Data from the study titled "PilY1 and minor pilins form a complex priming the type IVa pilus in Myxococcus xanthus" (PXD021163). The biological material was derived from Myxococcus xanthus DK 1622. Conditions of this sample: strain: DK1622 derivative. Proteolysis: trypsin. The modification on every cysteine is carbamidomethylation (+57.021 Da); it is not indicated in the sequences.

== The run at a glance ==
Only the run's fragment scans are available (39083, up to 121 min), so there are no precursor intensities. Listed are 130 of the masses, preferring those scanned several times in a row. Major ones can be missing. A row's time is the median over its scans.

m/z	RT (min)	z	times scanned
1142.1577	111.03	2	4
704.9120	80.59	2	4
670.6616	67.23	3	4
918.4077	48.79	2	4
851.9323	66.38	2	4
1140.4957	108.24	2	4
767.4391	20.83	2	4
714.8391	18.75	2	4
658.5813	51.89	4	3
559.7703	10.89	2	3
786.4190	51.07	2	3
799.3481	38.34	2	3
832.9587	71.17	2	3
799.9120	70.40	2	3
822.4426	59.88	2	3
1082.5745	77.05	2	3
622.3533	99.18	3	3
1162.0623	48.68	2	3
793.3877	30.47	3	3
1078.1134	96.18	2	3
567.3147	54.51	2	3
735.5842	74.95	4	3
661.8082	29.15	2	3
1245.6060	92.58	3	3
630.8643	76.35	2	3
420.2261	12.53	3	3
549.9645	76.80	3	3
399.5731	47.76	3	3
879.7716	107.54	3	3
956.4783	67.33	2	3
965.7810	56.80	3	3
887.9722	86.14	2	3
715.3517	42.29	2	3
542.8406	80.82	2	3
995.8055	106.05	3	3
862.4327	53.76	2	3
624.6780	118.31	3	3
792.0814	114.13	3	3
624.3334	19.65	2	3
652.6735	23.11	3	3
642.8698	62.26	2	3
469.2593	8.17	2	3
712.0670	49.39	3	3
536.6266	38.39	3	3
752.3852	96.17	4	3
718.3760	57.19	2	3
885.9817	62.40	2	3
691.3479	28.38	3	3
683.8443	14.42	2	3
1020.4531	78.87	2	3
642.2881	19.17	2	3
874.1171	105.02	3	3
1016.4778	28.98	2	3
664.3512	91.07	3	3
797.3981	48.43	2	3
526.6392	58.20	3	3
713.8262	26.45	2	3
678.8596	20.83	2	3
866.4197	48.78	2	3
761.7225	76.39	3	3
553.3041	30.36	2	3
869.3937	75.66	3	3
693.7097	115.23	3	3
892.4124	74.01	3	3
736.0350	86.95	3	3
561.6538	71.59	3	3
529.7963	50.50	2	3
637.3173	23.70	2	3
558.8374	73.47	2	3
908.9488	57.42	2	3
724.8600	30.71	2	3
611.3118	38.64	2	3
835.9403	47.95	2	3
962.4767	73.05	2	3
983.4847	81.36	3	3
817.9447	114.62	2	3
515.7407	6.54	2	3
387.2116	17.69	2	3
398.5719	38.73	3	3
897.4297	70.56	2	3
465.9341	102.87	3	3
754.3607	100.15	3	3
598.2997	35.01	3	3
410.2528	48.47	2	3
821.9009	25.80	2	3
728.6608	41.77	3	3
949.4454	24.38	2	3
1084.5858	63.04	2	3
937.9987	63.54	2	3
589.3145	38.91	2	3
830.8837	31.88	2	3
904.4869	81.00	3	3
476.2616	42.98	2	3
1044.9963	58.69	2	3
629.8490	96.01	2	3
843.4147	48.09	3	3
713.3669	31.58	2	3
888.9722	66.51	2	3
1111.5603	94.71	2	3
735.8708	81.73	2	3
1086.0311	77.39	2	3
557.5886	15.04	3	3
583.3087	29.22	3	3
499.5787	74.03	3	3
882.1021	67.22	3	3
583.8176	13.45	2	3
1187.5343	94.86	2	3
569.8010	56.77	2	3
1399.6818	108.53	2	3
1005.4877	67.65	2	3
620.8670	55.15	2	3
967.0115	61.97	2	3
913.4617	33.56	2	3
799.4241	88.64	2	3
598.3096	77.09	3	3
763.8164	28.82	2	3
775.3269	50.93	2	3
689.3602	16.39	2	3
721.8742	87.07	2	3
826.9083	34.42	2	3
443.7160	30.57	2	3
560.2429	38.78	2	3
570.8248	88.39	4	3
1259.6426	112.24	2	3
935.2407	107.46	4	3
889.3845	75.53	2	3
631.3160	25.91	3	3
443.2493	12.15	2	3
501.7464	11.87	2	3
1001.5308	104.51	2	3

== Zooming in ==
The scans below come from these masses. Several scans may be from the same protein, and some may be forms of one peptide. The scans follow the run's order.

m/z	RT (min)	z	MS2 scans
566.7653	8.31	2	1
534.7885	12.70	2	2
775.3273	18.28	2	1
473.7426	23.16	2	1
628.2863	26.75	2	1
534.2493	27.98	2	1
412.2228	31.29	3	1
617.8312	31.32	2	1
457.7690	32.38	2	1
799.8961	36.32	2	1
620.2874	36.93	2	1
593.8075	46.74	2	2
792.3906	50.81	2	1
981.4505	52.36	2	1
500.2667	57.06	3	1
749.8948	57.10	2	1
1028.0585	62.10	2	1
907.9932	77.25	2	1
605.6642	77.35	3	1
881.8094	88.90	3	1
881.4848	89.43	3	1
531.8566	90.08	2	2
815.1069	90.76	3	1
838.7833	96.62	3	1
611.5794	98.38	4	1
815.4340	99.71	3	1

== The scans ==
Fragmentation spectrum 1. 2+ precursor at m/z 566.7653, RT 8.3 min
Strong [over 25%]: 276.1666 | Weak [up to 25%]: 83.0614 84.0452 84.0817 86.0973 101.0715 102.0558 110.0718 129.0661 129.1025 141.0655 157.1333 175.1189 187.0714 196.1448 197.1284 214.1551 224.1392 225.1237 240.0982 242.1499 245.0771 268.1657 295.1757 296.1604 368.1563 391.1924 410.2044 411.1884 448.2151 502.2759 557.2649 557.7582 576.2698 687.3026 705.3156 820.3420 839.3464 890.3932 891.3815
Ion assignments: 84.0452 -> imm E-H2O, 86.0973 -> imm L/I, 101.0715 -> a1+, 102.0558 -> imm E, 175.1189 -> y1+, 187.0714 -> internal AD, 214.1551 -> a2+, 224.1392 -> b2-H2O+, 225.1237 -> b2-NH3+, 242.1499 -> b2+, 245.0771 -> internal DE, 276.1666 -> y2+, 295.1757 -> b3-H2O+, 296.1604 -> b3-NH3+, 391.1924 -> y3+, 410.2044 -> b4-H2O+, 411.1884 -> b4-NH3+, 448.2151 -> y4+, 557.7582 -> p-H2O++, 576.2698 -> y5+, 687.3026 -> y6-H2O+, 705.3156 -> y6+, 820.3420 -> y7+, 839.3464 -> b8-H2O+, 891.3815 -> y8+
Peptide call: QLADEQGN[Deamidated]TR, probability 99%

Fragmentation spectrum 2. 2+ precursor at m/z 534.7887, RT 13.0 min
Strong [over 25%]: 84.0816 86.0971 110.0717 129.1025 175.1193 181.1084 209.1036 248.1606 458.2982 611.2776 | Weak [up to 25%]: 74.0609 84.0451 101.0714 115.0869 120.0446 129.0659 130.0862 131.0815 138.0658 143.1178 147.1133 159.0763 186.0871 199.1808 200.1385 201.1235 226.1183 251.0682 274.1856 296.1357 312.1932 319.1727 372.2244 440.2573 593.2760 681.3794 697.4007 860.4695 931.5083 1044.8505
Ion assignments: 74.0609 -> imm T, 84.0451 -> imm E-H2O, 84.0816 -> imm K-NH3, 86.0971 -> imm L/I, 110.0717 -> imm H, 129.1025 -> y1-H2O+, 130.0862 -> y1-NH3+, 131.0815 -> internal AS-CO, 147.1133 -> y1+, 159.0763 -> internal AS, 181.1084 -> a2+, 209.1036 -> b2+, 248.1606 -> y2+, 296.1357 -> b3+, 312.1932 -> internal PLT, 458.2982 -> y4+, 611.2776 -> b6+, 860.4695 -> y8+, 931.5083 -> y9+
Peptide call: HASSVEPLTK, probability 99%

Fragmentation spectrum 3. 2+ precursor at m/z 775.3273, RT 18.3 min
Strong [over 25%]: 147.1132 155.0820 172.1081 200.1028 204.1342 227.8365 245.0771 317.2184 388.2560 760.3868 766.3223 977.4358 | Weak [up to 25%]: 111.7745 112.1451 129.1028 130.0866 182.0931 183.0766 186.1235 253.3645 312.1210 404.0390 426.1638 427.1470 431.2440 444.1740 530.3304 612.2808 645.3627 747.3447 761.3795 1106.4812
Ion assignments: 129.1028 -> y1-H2O+, 130.0866 -> y1-NH3+, 147.1132 -> y1+, 172.1081 -> a2+, 182.0931 -> b2-H2O+, 183.0766 -> b2-NH3+, 186.1235 -> y2-H2O+, 200.1028 -> b2+, 204.1342 -> y2+, 245.0771 -> internal ED, 312.1210 -> b3-NH3+, 317.2184 -> y3+, 388.2560 -> y4+, 426.1638 -> b4-H2O+, 427.1470 -> b4-NH3+, 444.1740 -> b4+, 530.3304 -> y6+, 645.3627 -> y7+, 760.3868 -> y8+, 766.3223 -> p-H2O++, 977.4358 -> y10+, 1106.4812 -> y11+
Peptide call: QAEDEGCDDAAALGK, probability 99%

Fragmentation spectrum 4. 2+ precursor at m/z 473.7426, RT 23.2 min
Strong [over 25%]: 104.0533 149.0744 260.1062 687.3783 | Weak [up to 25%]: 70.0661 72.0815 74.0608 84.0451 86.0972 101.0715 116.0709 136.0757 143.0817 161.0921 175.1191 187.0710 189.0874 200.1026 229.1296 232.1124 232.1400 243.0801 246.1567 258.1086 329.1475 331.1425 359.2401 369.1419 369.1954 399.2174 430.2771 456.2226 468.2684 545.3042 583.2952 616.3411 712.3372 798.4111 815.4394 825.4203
Ion assignments: 84.0451 -> imm Q-NH3, 86.0972 -> imm L/I, 101.0715 -> imm Q, 104.0533 -> imm M, 143.0817 -> internal AA, 175.1191 -> y1+, 187.0710 -> internal AD, 200.1026 -> internal QA, 229.1296 -> y2-NH3+, 232.1124 -> a2+, 243.0801 -> b2-NH3+, 246.1567 -> y2+, 258.1086 -> internal AAD, 260.1062 -> b2+, 329.1475 -> internal AADA, 331.1425 -> b3+, 359.2401 -> y3+, 399.2174 -> y8-H2O++, 430.2771 -> y4+, 545.3042 -> y5+, 616.3411 -> y6+, 687.3783 -> y7+, 798.4111 -> y8-NH3+, 815.4394 -> y8+
Peptide call: MQAADALAR, probability 99%

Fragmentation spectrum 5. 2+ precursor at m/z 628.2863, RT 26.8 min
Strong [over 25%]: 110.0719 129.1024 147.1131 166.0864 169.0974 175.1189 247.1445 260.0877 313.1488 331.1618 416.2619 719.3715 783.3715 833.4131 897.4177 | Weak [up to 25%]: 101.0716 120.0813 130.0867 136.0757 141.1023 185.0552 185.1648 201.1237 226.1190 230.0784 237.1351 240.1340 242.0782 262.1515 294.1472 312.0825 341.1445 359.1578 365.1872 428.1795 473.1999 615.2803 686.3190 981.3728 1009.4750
Ion assignments: 129.1024 -> y1-H2O+, 130.0867 -> y1-NH3+, 136.0757 -> imm Y, 147.1131 -> y1+, 185.0552 -> b2-H2O+, 242.0782 -> b3-H2O+, 260.0877 -> b3+, 294.1472 -> y2+, 331.1618 -> a4+, 341.1445 -> b4-H2O+, 359.1578 -> b4+, 365.1872 -> y3+, 473.1999 -> b5+, 615.2803 -> y5+, 686.3190 -> y6+, 719.3715 -> y7-CH4SO+, 783.3715 -> y7+, 833.4131 -> y8-CH4SO+, 897.4177 -> y8+
Peptide call: SN[Deamidated]GVNPASYAM[Oxidation]K, probability 99%

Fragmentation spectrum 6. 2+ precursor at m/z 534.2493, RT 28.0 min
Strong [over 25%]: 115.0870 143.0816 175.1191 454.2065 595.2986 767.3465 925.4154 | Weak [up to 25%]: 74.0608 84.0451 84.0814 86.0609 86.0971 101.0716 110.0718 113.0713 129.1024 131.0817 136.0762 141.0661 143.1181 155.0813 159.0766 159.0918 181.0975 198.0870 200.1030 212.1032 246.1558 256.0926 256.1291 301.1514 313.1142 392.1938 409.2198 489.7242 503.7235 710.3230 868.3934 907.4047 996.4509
Ion assignments: 74.0608 -> imm T, 115.0870 -> a2+, 131.0817 -> internal GT-CO, 136.0762 -> imm Y, 141.0661 -> internal GT-H2O, 143.0816 -> b2+, 159.0766 -> internal GT, 159.0918 -> imm W, 175.1191 -> y1+, 200.1030 -> b3+, 246.1558 -> y2+, 301.1514 -> b4+, 392.1938 -> y3-NH3+, 409.2198 -> y3+, 454.2065 -> y8-H2O++, 489.7242 -> y9-H2O++, 595.2986 -> y4+, 710.3230 -> y5+, 767.3465 -> y6+, 868.3934 -> y7+, 907.4047 -> y8-H2O+, 925.4154 -> y8+, 996.4509 -> y9+
Peptide call: AAGTGDWYAR, probability 99%

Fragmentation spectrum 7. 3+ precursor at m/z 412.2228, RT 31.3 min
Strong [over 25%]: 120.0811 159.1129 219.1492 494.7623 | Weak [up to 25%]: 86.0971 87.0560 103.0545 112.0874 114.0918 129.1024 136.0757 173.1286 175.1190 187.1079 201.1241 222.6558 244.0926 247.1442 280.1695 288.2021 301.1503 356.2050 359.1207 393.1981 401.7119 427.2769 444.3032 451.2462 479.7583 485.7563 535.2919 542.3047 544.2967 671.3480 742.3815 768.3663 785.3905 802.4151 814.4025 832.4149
Ion assignments: 86.0971 -> imm L/I, 87.0560 -> imm N, 112.0874 -> imm R-NH3, 120.0811 -> imm F, 159.1129 -> internal VS-CO, 175.1190 -> y1+, 187.1079 -> internal VS, 219.1492 -> a2+, 222.6558 -> y3++, 244.0926 -> internal NE, 247.1442 -> b2+, 280.1695 -> y4++, 301.1503 -> internal SVN, 359.1207 -> internal NED, 393.1981 -> y6-NH3++, 401.7119 -> y6++, 427.2769 -> y3-NH3+, 444.3032 -> y3+, 451.2462 -> y7++, 485.7563 -> y8-H2O++, 494.7623 -> y8++, 535.2919 -> y9-H2O++, 542.3047 -> y4-NH3+, 544.2967 -> y9++, 671.3480 -> y5-NH3+, 785.3905 -> y6-NH3+, 802.4151 -> y6+
Peptide call: FVSVNEDLRR, probability 99%

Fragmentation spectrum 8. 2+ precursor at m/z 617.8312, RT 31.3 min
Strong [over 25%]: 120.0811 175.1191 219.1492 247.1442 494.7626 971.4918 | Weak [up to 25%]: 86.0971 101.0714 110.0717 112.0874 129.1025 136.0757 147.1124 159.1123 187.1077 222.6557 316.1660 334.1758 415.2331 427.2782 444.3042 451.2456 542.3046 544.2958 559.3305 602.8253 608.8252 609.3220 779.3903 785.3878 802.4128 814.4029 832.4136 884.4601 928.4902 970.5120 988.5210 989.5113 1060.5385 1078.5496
Same neutral mass as scan 7, at another charge and at about the same time. The peaks in common include that scan's b2+, y1+, y3+, y6+, y7++, y8++ and y9++.
Ion assignments: 86.0971 -> imm L/I, 112.0874 -> imm R-NH3, 120.0811 -> imm F, 159.1123 -> internal VS-CO, 175.1191 -> y1+, 187.1077 -> internal VS, 219.1492 -> a2+, 247.1442 -> b2+, 316.1660 -> b3-H2O+, 334.1758 -> b3+, 415.2331 -> b4-H2O+, 427.2782 -> y3-NH3+, 444.3042 -> y3+, 451.2456 -> y7++, 494.7626 -> y8++, 542.3046 -> y4-NH3+, 544.2958 -> y9++, 559.3305 -> y4+, 608.8252 -> p-H2O++, 609.3220 -> p-NH3++, 785.3878 -> y6-NH3+, 802.4128 -> y6+, 884.4601 -> y7-NH3+, 970.5120 -> y8-H2O+, 971.4918 -> y8-NH3+, 988.5210 -> y8+, 1060.5385 -> b9+
Peptide call: FVSVNEDLRR, probability 99%

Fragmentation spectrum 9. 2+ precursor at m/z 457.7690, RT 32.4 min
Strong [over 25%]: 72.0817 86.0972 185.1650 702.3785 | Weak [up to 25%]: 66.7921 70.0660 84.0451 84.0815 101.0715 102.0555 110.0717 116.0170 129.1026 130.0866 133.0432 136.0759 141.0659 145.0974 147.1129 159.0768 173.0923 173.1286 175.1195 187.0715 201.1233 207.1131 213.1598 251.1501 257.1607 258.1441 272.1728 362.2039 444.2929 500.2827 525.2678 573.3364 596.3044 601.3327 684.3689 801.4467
Ion assignments: 70.0660 -> imm P, 72.0817 -> imm V, 86.0972 -> imm L/I, 173.1286 -> internal VT-CO, 185.1650 -> a2+, 201.1233 -> internal VT, 213.1598 -> b2+, 272.1728 -> y2+, 500.2827 -> y4+, 601.3327 -> y5+, 684.3689 -> y6-H2O+, 702.3785 -> y6+, 801.4467 -> y7+
Peptide call: LVTTLDRP, probability 95%

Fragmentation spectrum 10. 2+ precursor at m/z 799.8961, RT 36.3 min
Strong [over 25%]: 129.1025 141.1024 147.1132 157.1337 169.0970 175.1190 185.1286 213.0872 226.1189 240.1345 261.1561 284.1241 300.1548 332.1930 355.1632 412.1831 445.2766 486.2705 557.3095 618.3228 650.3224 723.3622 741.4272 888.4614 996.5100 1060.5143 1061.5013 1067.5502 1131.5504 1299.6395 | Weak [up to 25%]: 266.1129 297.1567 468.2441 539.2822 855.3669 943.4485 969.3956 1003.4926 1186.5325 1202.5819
Ion assignments: 129.1025 -> y1-H2O+, 141.1024 -> internal PA-CO, 147.1132 -> y1+, 157.1337 -> a2+, 169.0970 -> internal PA, 185.1286 -> b2+, 213.0872 -> internal DP, 240.1345 -> internal PAA, 261.1561 -> y2+, 284.1241 -> internal DPA, 297.1567 -> internal PAQ, 300.1548 -> b3+, 332.1930 -> y3+, 355.1632 -> internal DPAA, 412.1831 -> internal PAAGD, 445.2766 -> y4+, 468.2441 -> b5+, 539.2822 -> b6+, 618.3228 -> y13-CH4SO++, 650.3224 -> y13++, 741.4272 -> y7+, 888.4614 -> y8+, 996.5100 -> y10-CH4SO+, 1003.4926 -> y9+, 1060.5143 -> y10+, 1067.5502 -> y11-CH4SO+, 1131.5504 -> y11+, 1202.5819 -> y12+, 1299.6395 -> y13+
Peptide call: ALDPAAGDM[Oxidation]PAQLANK, probability 99%

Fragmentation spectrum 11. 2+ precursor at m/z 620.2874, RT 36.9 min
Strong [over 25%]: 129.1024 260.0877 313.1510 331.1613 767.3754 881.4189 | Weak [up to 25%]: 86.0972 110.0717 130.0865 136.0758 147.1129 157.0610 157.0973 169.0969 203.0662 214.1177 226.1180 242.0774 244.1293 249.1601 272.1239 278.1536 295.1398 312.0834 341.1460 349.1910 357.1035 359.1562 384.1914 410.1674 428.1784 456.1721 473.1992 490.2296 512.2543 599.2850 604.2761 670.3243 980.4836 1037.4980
Against scan 5, this peptide measures about 16.00 Da lighter. The peaks in common include scan 5's b3+, b4+, b5+ and y1+. Shifted by that mass: that scan's y2+ to 278.1536, y3+ to 349.1910, y5+ to 599.2850, y6+ to 670.3243, y7+ to 767.3754.
Ion assignments: 129.1024 -> y1-H2O+, 130.0865 -> y1-NH3+, 136.0758 -> imm Y, 147.1129 -> y1+, 157.0973 -> internal GV, 169.0969 -> internal PA, 203.0662 -> b2+, 214.1177 -> internal VN, 242.0774 -> b3-H2O+, 260.0877 -> b3+, 272.1239 -> internal N[Deamidated]GV, 278.1536 -> y2+, 331.1613 -> a4+, 341.1460 -> b4-H2O+, 349.1910 -> y3+, 359.1562 -> b4+, 384.1914 -> y7++, 456.1721 -> b5-NH3+, 473.1992 -> b5+, 490.2296 -> internal PASYA, 512.2543 -> y4+, 599.2850 -> y5+, 670.3243 -> y6+, 767.3754 -> y7+, 881.4189 -> y8+, 980.4836 -> y9+
Peptide call: SN[Deamidated]GVNPASYAMK, probability 98%

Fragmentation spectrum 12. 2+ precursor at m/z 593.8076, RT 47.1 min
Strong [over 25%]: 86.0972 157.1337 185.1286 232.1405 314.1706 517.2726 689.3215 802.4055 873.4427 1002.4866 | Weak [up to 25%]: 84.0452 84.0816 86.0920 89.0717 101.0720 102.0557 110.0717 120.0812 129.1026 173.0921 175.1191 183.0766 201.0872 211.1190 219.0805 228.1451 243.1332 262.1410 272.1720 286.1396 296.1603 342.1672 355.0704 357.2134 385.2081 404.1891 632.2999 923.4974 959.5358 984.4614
Ion assignments: 84.0452 -> imm E-H2O, 86.0972 -> imm L/I, 102.0557 -> imm E, 157.1337 -> a2+, 173.0921 -> internal EA-CO, 175.1191 -> y1+, 183.0766 -> internal EA-H2O, 185.1286 -> b2+, 201.0872 -> internal EA, 232.1405 -> y2+, 243.1332 -> internal IE, 286.1396 -> internal LGD, 296.1603 -> b3-H2O+, 314.1706 -> b3+, 357.2134 -> a4+, 385.2081 -> b4+, 404.1891 -> y4+, 517.2726 -> y5+, 632.2999 -> y6+, 689.3215 -> y7+, 802.4055 -> y8+, 873.4427 -> y9+, 1002.4866 -> y10+
Peptide call: AIEALGDIGDGR, probability 99%

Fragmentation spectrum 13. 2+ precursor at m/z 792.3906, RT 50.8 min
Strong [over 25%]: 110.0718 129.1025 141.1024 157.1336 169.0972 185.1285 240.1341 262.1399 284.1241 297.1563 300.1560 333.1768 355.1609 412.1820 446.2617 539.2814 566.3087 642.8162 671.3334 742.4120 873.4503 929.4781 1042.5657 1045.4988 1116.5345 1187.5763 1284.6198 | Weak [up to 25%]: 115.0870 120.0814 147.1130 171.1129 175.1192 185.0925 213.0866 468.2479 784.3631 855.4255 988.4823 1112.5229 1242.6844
Compared with scan 10, the neutral mass is about 15.01 Da lighter. Recurring here: that scan's b2+, b3+, b5+, b6+ and y1+. Shifted by that mass: scan 10's y8+ to 873.4503, y9+ to 988.4823, y10+ to 1045.4988, y11+ to 1116.5345, y12+ to 1187.5763.
Ion assignments: 129.1025 -> y1-H2O+, 141.1024 -> internal PA-CO, 147.1130 -> y1+, 157.1336 -> a2+, 169.0972 -> internal PA, 185.0925 -> internal DP-CO, 185.1285 -> b2+, 213.0866 -> internal DP, 240.1341 -> internal PAA, 262.1399 -> y2+, 284.1241 -> internal DPA, 297.1563 -> internal PAQ, 300.1560 -> b3+, 333.1768 -> y3+, 355.1609 -> internal DPAA, 412.1820 -> internal PAAGD, 446.2617 -> y4+, 468.2479 -> b5+, 539.2814 -> b6+, 642.8162 -> y13++, 742.4120 -> y7+, 873.4503 -> y8+, 988.4823 -> y9+, 1045.4988 -> y10+, 1116.5345 -> y11+, 1187.5763 -> y12+, 1284.6198 -> y13+
Peptide call: ALDPAAGDMPAQLAN[Deamidated]K, probability 99%

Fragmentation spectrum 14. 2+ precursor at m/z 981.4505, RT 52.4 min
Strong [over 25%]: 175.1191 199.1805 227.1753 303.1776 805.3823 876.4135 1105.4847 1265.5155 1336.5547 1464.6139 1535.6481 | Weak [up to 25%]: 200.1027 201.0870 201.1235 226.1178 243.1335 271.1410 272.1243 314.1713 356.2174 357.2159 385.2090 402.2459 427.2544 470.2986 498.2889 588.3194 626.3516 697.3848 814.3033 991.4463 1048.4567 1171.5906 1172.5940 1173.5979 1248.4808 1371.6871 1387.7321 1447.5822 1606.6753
Ion assignments: 175.1191 -> y1+, 199.1805 -> a2+, 200.1027 -> internal AQ, 201.0870 -> internal EA, 227.1753 -> b2+, 243.1335 -> internal LE, 271.1410 -> internal AAQ, 272.1243 -> internal EAA, 303.1776 -> y2+, 314.1713 -> internal LEA, 356.2174 -> b3+, 385.2090 -> internal LEAA, 402.2459 -> y3+, 427.2544 -> b4+, 470.2986 -> a5+, 498.2889 -> b5+, 588.3194 -> y4+, 626.3516 -> b6+, 697.3848 -> b7+, 805.3823 -> y6+, 876.4135 -> y7+, 991.4463 -> y8+, 1048.4567 -> y9+, 1105.4847 -> y10+, 1248.4808 -> y11-NH3+, 1265.5155 -> y11+, 1336.5547 -> y12+, 1447.5822 -> y13-NH3+, 1464.6139 -> y13+, 1535.6481 -> y14+, 1606.6753 -> y15+
Peptide call: LLEAAQACGGN[Deamidated]AGCWVQR, probability 99%

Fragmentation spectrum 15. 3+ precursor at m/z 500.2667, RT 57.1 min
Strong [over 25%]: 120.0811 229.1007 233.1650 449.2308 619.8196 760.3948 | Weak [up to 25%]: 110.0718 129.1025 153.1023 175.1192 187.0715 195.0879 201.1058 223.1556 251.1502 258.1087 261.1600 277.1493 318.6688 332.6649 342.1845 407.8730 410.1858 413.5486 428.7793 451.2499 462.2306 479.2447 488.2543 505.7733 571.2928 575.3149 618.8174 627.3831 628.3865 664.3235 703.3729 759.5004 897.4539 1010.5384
Ion assignments: 110.0718 -> imm H, 120.0811 -> imm F, 175.1192 -> y1+, 195.0879 -> internal HG, 201.1058 -> internal PM-CO, 223.1556 -> internal LH-CO, 229.1007 -> internal PM, 233.1650 -> a2+, 251.1502 -> internal LH, 261.1600 -> b2+, 342.1845 -> internal LPM, 413.5486 -> y11+++, 449.2308 -> y8++, 462.2306 -> y4+, 479.2447 -> internal PMLH, 505.7733 -> y9++, 571.2928 -> y10++, 575.3149 -> y5+, 619.8196 -> y11++, 664.3235 -> internal PMLHGQ, 703.3729 -> y6+, 760.3948 -> y7+, 897.4539 -> y8+, 1010.5384 -> y9+
Peptide call: FLPMLHGQLGTER, probability 99%

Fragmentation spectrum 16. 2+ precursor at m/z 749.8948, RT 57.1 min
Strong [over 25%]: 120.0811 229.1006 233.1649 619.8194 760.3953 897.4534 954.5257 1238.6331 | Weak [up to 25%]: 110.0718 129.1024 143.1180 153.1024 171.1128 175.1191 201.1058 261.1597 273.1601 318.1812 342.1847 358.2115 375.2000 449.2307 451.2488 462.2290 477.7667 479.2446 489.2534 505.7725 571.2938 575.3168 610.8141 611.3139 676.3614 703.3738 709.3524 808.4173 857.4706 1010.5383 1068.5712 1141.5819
The same neutral mass as scan 15, in a different charge state and at about the same time. Shared peaks include that scan's y6+, y7+, y8+, y8++, y9+, y9++, y10++ and y11++.
Ion assignments: 110.0718 -> imm H, 120.0811 -> imm F, 175.1191 -> y1+, 201.1058 -> internal PM-CO, 229.1006 -> internal PM, 233.1649 -> a2+, 261.1597 -> b2+, 342.1847 -> internal LPM, 358.2115 -> b3+, 449.2307 -> y8++, 462.2290 -> y4+, 479.2446 -> internal PMLH, 489.2534 -> b4+, 505.7725 -> y9++, 571.2938 -> y10++, 575.3168 -> y5+, 610.8141 -> y11-H2O++, 611.3139 -> y11-H2O++ 13C, 619.8194 -> y11++, 676.3614 -> y12++, 703.3738 -> y6+, 760.3953 -> y7+, 897.4534 -> y8+, 1010.5383 -> y9+, 1141.5819 -> y10+, 1238.6331 -> y11+
Peptide call: FLPMLHGQLGTER, probability 99%
Probably mixed in: AVFLNPPASQVEVK/2 at m/z 749.92, with 171.1128 -> b2+, 318.1812 -> b3+, 857.4706 -> y8+, 954.5257 -> y9+, 1068.5712 -> y10+

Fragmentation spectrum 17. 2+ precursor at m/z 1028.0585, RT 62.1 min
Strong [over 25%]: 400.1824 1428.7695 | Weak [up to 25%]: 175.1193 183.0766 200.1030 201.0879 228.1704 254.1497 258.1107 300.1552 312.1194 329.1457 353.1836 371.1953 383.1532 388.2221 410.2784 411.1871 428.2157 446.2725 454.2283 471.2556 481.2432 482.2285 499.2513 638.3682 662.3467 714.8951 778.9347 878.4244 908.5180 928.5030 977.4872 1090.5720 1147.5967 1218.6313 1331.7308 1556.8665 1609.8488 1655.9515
Ion assignments: 175.1193 -> y1+, 183.0766 -> b2-NH3+, 200.1030 -> b2+, 201.0879 -> internal EA, 228.1704 -> internal VK, 258.1107 -> internal QE, 300.1552 -> internal EAV, 312.1194 -> b3-NH3+, 329.1457 -> b3+, 383.1532 -> b4-NH3+, 400.1824 -> b4+, 410.2784 -> internal KPLA, 428.2157 -> internal QEAV, 446.2725 -> y4+, 471.2556 -> a5+, 481.2432 -> b5-H2O+, 482.2285 -> b5-NH3+, 499.2513 -> b5+, 662.3467 -> y6+, 714.8951 -> y14++, 778.9347 -> y15++, 878.4244 -> y8+, 908.5180 -> b9+, 928.5030 -> y18++, 977.4872 -> y9+, 1090.5720 -> y10+, 1147.5967 -> y11+, 1218.6313 -> y12+, 1428.7695 -> y14+, 1556.8665 -> y15+, 1609.8488 -> b16+
Peptide call: AQEAVKPLAGLVSETDATVR, probability 99%

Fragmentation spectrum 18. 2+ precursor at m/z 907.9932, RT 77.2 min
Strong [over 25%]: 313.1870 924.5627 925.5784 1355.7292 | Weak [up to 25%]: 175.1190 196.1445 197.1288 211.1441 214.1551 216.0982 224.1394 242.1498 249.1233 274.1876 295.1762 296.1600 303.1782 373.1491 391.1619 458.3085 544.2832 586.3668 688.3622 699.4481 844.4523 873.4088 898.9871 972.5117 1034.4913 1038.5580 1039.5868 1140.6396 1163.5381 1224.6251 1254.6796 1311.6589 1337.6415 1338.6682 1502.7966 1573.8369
Ion assignments: 175.1190 -> y1+, 214.1551 -> a2+, 216.0982 -> internal TN, 224.1394 -> b2-H2O+, 242.1498 -> b2+, 249.1233 -> internal FT, 274.1876 -> y2+, 295.1762 -> b3-H2O+, 296.1600 -> b3-NH3+, 313.1870 -> b3+, 458.3085 -> y4+, 586.3668 -> y5+, 699.4481 -> y6+, 873.4088 -> b8-H2O+, 898.9871 -> p-H2O++, 924.5627 -> y8+, 1039.5868 -> y9+, 1140.6396 -> y10+, 1254.6796 -> y11+, 1355.7292 -> y12+, 1502.7966 -> y13+, 1573.8369 -> y14+
Peptide call: QLAFTNTDPQIQALVR, probability 99%

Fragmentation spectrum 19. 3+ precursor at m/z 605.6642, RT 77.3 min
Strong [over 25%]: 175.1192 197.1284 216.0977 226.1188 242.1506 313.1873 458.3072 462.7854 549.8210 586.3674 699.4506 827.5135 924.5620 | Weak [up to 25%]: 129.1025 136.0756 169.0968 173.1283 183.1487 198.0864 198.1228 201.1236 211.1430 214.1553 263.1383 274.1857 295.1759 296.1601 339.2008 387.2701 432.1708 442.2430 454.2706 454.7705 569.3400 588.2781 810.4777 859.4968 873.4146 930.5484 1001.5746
Same neutral mass as scan 18, in a different charge state and at about the same time. The peaks in common include scan 18's b2+, b3+, y1+, y2+, y4+, y5+, y6+ and y8+.
Ion assignments: 175.1192 -> y1+, 198.0864 -> internal TN-H2O, 198.1228 -> internal PQ-CO, 214.1553 -> a2+, 216.0977 -> internal TN, 226.1188 -> internal PQ, 242.1506 -> b2+, 274.1857 -> y2+, 295.1759 -> b3-H2O+, 296.1601 -> b3-NH3+, 313.1873 -> b3+, 339.2008 -> internal PQI, 387.2701 -> y3+, 432.1708 -> internal TNTD, 442.2430 -> b4-H2O+, 454.2706 -> y8-NH3++, 458.3072 -> y4+, 462.7854 -> y8++, 569.3400 -> y5-NH3+, 586.3674 -> y5+, 699.4506 -> y6+, 810.4777 -> y7-NH3+, 827.5135 -> y7+, 873.4146 -> b8-H2O+, 924.5620 -> y8+
Peptide call: QLAFTNTDPQIQALVR, probability 99%

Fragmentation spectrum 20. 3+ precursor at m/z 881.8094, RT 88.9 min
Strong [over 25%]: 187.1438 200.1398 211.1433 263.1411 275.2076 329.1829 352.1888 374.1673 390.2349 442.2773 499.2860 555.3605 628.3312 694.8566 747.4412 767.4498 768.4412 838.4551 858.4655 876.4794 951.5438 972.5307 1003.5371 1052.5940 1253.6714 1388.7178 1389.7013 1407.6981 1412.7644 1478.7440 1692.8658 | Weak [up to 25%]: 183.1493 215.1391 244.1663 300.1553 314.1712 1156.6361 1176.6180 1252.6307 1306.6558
Ion assignments: 183.1493 -> internal PL-CO, 187.1438 -> internal IT-CO, 200.1398 -> b2+, 211.1433 -> internal PL, 215.1391 -> internal IT, 275.2076 -> y2+, 300.1553 -> internal EAV, 329.1829 -> b3+, 390.2349 -> y3+, 499.2860 -> b5+, 628.3312 -> b6+, 747.4412 -> y6+, 838.4551 -> b8+, 858.4655 -> y7-H2O+, 876.4794 -> y7+, 951.5438 -> b9+, 1052.5940 -> b10+, 1306.6558 -> y11+, 1389.7013 -> y12-H2O+, 1407.6981 -> y12+, 1478.7440 -> y13+, 1692.8658 -> y15+
Peptide call: AKEAVEPLITLATDDTVEPFLN[Deamidated]KK, probability 98%

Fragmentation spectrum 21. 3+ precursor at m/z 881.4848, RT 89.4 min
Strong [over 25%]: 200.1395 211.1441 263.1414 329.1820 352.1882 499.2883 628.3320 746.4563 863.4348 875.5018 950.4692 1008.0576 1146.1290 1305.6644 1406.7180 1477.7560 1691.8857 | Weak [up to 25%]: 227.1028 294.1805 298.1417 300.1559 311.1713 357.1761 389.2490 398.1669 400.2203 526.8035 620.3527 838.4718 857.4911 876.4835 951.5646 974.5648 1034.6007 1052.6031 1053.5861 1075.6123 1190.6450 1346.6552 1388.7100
Relative to scan 20, this peptide measures about 0.97 Da lighter. Recurring here: that scan's b2+, b3+, b5+, b6+, b8+ and b10+. Moved by the same mass: that scan's y6+ to 746.4563, y7+ to 875.5018, y11+ to 1305.6644, y12+ to 1406.7180, y13+ to 1477.7560.
Ion assignments: 200.1395 -> b2+, 211.1441 -> internal PL, 227.1028 -> internal EP, 300.1559 -> internal EAV, 311.1713 -> b3-H2O+, 329.1820 -> b3+, 389.2490 -> y3+, 400.2203 -> b4+, 499.2883 -> b5+, 526.8035 -> b10++, 628.3320 -> b6+, 746.4563 -> y6+, 838.4718 -> b8+, 857.4911 -> y7-H2O+, 875.5018 -> y7+, 974.5648 -> y8+, 1008.0576 -> y18++, 1034.6007 -> b10-H2O+, 1052.6031 -> b10+, 1075.6123 -> y9+, 1190.6450 -> y10+, 1305.6644 -> y11+, 1388.7100 -> y12-H2O+, 1406.7180 -> y12+, 1477.7560 -> y13+, 1691.8857 -> y15+
Peptide call: AKEAVEPLITLATDDTVEPFLNKK, probability 99%

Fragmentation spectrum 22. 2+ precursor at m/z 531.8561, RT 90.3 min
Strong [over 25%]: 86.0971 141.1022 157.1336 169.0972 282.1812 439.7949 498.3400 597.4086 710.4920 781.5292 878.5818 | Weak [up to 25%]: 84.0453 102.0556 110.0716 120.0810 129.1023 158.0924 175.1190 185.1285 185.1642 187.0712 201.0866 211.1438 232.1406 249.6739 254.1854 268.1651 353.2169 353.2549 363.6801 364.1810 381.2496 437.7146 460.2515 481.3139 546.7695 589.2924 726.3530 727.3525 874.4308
Ion assignments: 86.0971 -> imm L/I, 141.1022 -> internal PA-CO, 157.1336 -> a2+, 158.0924 -> y1-NH3+, 169.0972 -> internal PA, 175.1190 -> y1+, 185.1285 -> b2+, 211.1438 -> internal IP, 254.1854 -> a3+, 282.1812 -> b3+, 353.2169 -> b4+, 381.2496 -> internal PALV, 439.7949 -> y8++, 481.3139 -> y4-NH3+, 498.3400 -> y4+, 597.4086 -> y5+, 710.4920 -> y6+, 781.5292 -> y7+, 878.5818 -> y8+
Peptide call: AIPALVPLLR, probability 99%

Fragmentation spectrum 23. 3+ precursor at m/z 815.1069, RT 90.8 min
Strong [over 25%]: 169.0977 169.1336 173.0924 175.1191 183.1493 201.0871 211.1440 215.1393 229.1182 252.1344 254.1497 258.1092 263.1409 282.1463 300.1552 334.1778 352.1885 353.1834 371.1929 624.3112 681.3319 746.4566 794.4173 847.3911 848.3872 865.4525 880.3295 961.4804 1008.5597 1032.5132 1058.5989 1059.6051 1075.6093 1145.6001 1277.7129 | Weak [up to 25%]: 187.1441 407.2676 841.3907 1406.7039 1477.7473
Compared with scan 21, this peptide measures about 199.13 Da lighter. The peaks in common include that scan's y6+, y9+, y12+ and y13+. Moved by the same mass: that scan's b4+ to 201.0871 (b2+ here), b5+ to 300.1552 (b3+ here).
Ion assignments: 173.0924 -> a2+, 201.0871 -> b2+, 282.1463 -> b3-H2O+, 300.1552 -> b3+, 746.4566 -> y6+, 1058.5989 -> y9-NH3+, 1059.6051 -> y9-NH3+ 13C, 1075.6093 -> y9+, 1406.7039 -> y12+, 1477.7473 -> y13+
Peptide call: EAVEPLITLATDDTVEPFLNKK, probability 90%
Probably mixed in: MGHEDYFPATAMNIALGGGFTSR/3 at m/z 815.04, with 175.1191 -> y1+, 624.3112 -> y6+, 681.3319 -> y7+, 794.4173 -> y8+, 865.4525 -> y9+, 880.3295 -> b7+

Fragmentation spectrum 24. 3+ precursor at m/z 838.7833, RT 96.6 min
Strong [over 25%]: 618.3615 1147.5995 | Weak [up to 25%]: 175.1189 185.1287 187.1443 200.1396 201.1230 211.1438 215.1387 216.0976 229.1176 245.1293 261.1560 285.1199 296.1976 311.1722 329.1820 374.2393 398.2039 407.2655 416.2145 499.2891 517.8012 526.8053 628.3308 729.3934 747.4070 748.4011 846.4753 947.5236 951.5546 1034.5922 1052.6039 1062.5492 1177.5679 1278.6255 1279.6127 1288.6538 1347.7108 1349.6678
Relative to scan 21, this peptide measures about 128.10 Da lighter. Shared peaks include that scan's b2+, b3+, b5+, b6+, b10+ and b10++. Shifted by that mass: scan 21's y6+ to 618.3615 (y5+ here), y7+ to 747.4070 (y6+ here), y8+ to 846.4753 (y7+ here), y9+ to 947.5236 (y8+ here), y10+ to 1062.5492 (y9+ here).
Ion assignments: 185.1287 -> internal LA, 187.1443 -> internal IT-CO, 200.1396 -> b2+, 201.1230 -> internal TV, 211.1438 -> internal PL, 215.1387 -> internal IT, 229.1176 -> internal VE, 245.1293 -> internal PF, 261.1560 -> y2+, 311.1722 -> b3-H2O+, 329.1820 -> b3+, 374.2393 -> y3+, 499.2891 -> b5+, 517.8012 -> b10-H2O++, 526.8053 -> b10++, 618.3615 -> y5+, 628.3308 -> b6+, 729.3934 -> y6-H2O+, 747.4070 -> y6+, 846.4753 -> y7+, 947.5236 -> y8+, 951.5546 -> b9+, 1034.5922 -> b10-H2O+, 1052.6039 -> b10+, 1062.5492 -> y9+, 1177.5679 -> y10+, 1278.6255 -> y11+, 1349.6678 -> y12+
Peptide call: AKEAVEPLITLATDDTVEPFLNK, probability 99%

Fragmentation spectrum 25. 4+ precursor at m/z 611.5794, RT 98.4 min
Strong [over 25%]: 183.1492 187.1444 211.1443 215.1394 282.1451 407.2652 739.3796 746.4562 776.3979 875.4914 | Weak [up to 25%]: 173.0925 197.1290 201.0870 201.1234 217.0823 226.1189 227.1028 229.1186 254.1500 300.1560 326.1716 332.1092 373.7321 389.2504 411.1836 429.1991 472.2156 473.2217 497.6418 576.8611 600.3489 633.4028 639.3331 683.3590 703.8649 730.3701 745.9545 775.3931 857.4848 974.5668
Same neutral mass as scan 23, in a different charge state, but 8 min later. Shared peaks include that scan's b2+, b3+ and y6+.
Ion assignments: 173.0925 -> a2+, 183.1492 -> internal PL-CO, 187.1444 -> internal IT-CO, 197.1290 -> internal IT-H2O, 201.0870 -> b2+, 201.1234 -> internal TV, 211.1443 -> internal PL, 215.1394 -> internal IT, 217.0823 -> internal TD, 227.1028 -> internal EP, 229.1186 -> internal VE, 282.1451 -> b3-H2O+, 300.1560 -> b3+, 326.1716 -> internal VEP, 332.1092 -> internal TDD, 373.7321 -> y6++, 389.2504 -> y3+, 411.1836 -> b4-H2O+, 429.1991 -> b4+, 600.3489 -> internal PFLNK, 639.3331 -> b6+, 703.8649 -> y12++, 730.3701 -> y13-H2O++, 739.3796 -> y13++, 746.4562 -> y6+, 857.4848 -> y7-H2O+, 875.4914 -> y7+, 974.5668 -> y8+
Peptide call: EAVEPLITLATDDTVEPFLNKK, probability 90%

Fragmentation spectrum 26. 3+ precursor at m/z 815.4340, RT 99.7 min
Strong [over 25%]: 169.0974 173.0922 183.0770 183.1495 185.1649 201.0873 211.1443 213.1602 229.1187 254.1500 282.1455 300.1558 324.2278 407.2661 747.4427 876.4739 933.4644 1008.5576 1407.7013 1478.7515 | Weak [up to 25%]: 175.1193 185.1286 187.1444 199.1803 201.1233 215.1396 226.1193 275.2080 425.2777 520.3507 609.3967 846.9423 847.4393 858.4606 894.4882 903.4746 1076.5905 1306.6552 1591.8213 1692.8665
Compared with scan 23, this peptide measures about 0.98 Da heavier. Recurring here: that scan's b2+ and b3+. Moved by the same mass: that scan's y6+ to 747.4427, y9+ to 1076.5905, y12+ to 1407.7013, y13+ to 1478.7515.
Ion assignments: 173.0922 -> a2+, 183.0770 -> b2-H2O+, 183.1495 -> internal PL-CO, 185.1286 -> internal LA, 187.1444 -> internal IT-CO, 201.0873 -> b2+, 201.1233 -> internal TV, 211.1443 -> internal PL, 215.1396 -> internal IT, 229.1187 -> internal VE, 275.2080 -> y2+, 282.1455 -> b3-H2O+, 300.1558 -> b3+, 324.2278 -> internal PLI, 425.2777 -> internal PLIT, 609.3967 -> internal PLITLA, 747.4427 -> y6+, 846.9423 -> y15++, 847.4393 -> y15++ 13C, 858.4606 -> y7-H2O+, 876.4739 -> y7+, 894.4882 -> y16-H2O++, 903.4746 -> y16++, 1008.5576 -> y18++, 1076.5905 -> y9+, 1306.6552 -> y11+, 1407.7013 -> y12+, 1478.7515 -> y13+, 1591.8213 -> y14+, 1692.8665 -> y15+
Peptide call: EAVEPLITLATDDTVEPFLN[Deamidated]KK, probability 95%

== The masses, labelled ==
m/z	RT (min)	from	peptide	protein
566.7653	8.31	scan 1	QLADEQGN[Deamidated]TR	PBS lyase HEAT-like repeat protein (Q1DCG9)
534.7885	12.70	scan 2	HASSVEPLTK	PBS lyase HEAT-like repeat protein (Q1DCG9)
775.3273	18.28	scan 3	QAEDEGCDDAAALGK	PBS lyase HEAT-like repeat protein (Q1DCG9)
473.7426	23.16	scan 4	MQAADALAR	PBS lyase HEAT-like repeat protein (Q1DCG9)
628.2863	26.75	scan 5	SN[Deamidated]GVNPASYAM[Oxidation]K	PBS lyase HEAT-like repeat protein (Q1DCG9)
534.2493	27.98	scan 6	AAGTGDWYAR	PBS lyase HEAT-like repeat protein (Q1DCG9)
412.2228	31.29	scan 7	FVSVNEDLRR	PBS lyase HEAT-like repeat protein (Q1DCG9)
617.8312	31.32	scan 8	FVSVNEDLRR	PBS lyase HEAT-like repeat protein (Q1DCG9)
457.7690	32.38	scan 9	LVTTLDRP	PBS lyase HEAT-like repeat protein (Q1DCG9)
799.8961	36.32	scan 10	ALDPAAGDM[Oxidation]PAQLANK	PBS lyase HEAT-like repeat protein (Q1DCG9)
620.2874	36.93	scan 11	SN[Deamidated]GVNPASYAMK	PBS lyase HEAT-like repeat protein (Q1DCG9)
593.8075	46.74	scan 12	AIEALGDIGDGR	PBS lyase HEAT-like repeat protein (Q1DCG9)
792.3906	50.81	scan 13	ALDPAAGDMPAQLAN[Deamidated]K	PBS lyase HEAT-like repeat protein (Q1DCG9)
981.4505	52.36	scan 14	LLEAAQACGGN[Deamidated]AGCWVQR	PBS lyase HEAT-like repeat protein (Q1DCG9)
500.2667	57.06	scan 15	FLPMLHGQLGTER	PBS lyase HEAT-like repeat protein (Q1DCG9)
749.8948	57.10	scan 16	FLPMLHGQLGTER	PBS lyase HEAT-like repeat protein (Q1DCG9)
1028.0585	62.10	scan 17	AQEAVKPLAGLVSETDATVR	PBS lyase HEAT-like repeat protein (Q1DCG9)
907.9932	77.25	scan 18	QLAFTNTDPQIQALVR	PBS lyase HEAT-like repeat protein (Q1DCG9)
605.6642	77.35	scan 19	QLAFTNTDPQIQALVR	PBS lyase HEAT-like repeat protein (Q1DCG9)
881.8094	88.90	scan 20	AKEAVEPLITLATDDTVEPFLN[Deamidated]KK	PBS lyase HEAT-like repeat protein (Q1DCG9)
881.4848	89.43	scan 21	AKEAVEPLITLATDDTVEPFLNKK	PBS lyase HEAT-like repeat protein (Q1DCG9)
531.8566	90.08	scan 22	AIPALVPLLR	PBS lyase HEAT-like repeat protein (Q1DCG9)
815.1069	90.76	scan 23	EAVEPLITLATDDTVEPFLNKK	PBS lyase HEAT-like repeat protein (Q1DCG9)
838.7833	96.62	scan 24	AKEAVEPLITLATDDTVEPFLNK	PBS lyase HEAT-like repeat protein (Q1DCG9)
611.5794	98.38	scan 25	EAVEPLITLATDDTVEPFLNKK	PBS lyase HEAT-like repeat protein (Q1DCG9)
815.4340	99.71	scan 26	EAVEPLITLATDDTVEPFLN[Deamidated]KK	PBS lyase HEAT-like repeat protein (Q1DCG9)

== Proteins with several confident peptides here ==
- Scans 1, 2, 3, 4, 5, 6, 7, 8, 9, 10, 11, 12, 13, 14, 15, 16, 17, 18, 19, 20, 21, 22, 23, 24, 25 and 26: 18 peptides of PBS lyase HEAT-like repeat protein (MXAN_1397, Q1DCG9). These scans cover residues 60-72, 89-114, 128-137, 156-191, 245-256, 276-300, 303-322, 344-353, 389-403, 415-432 and 504-531 of its 531 residues.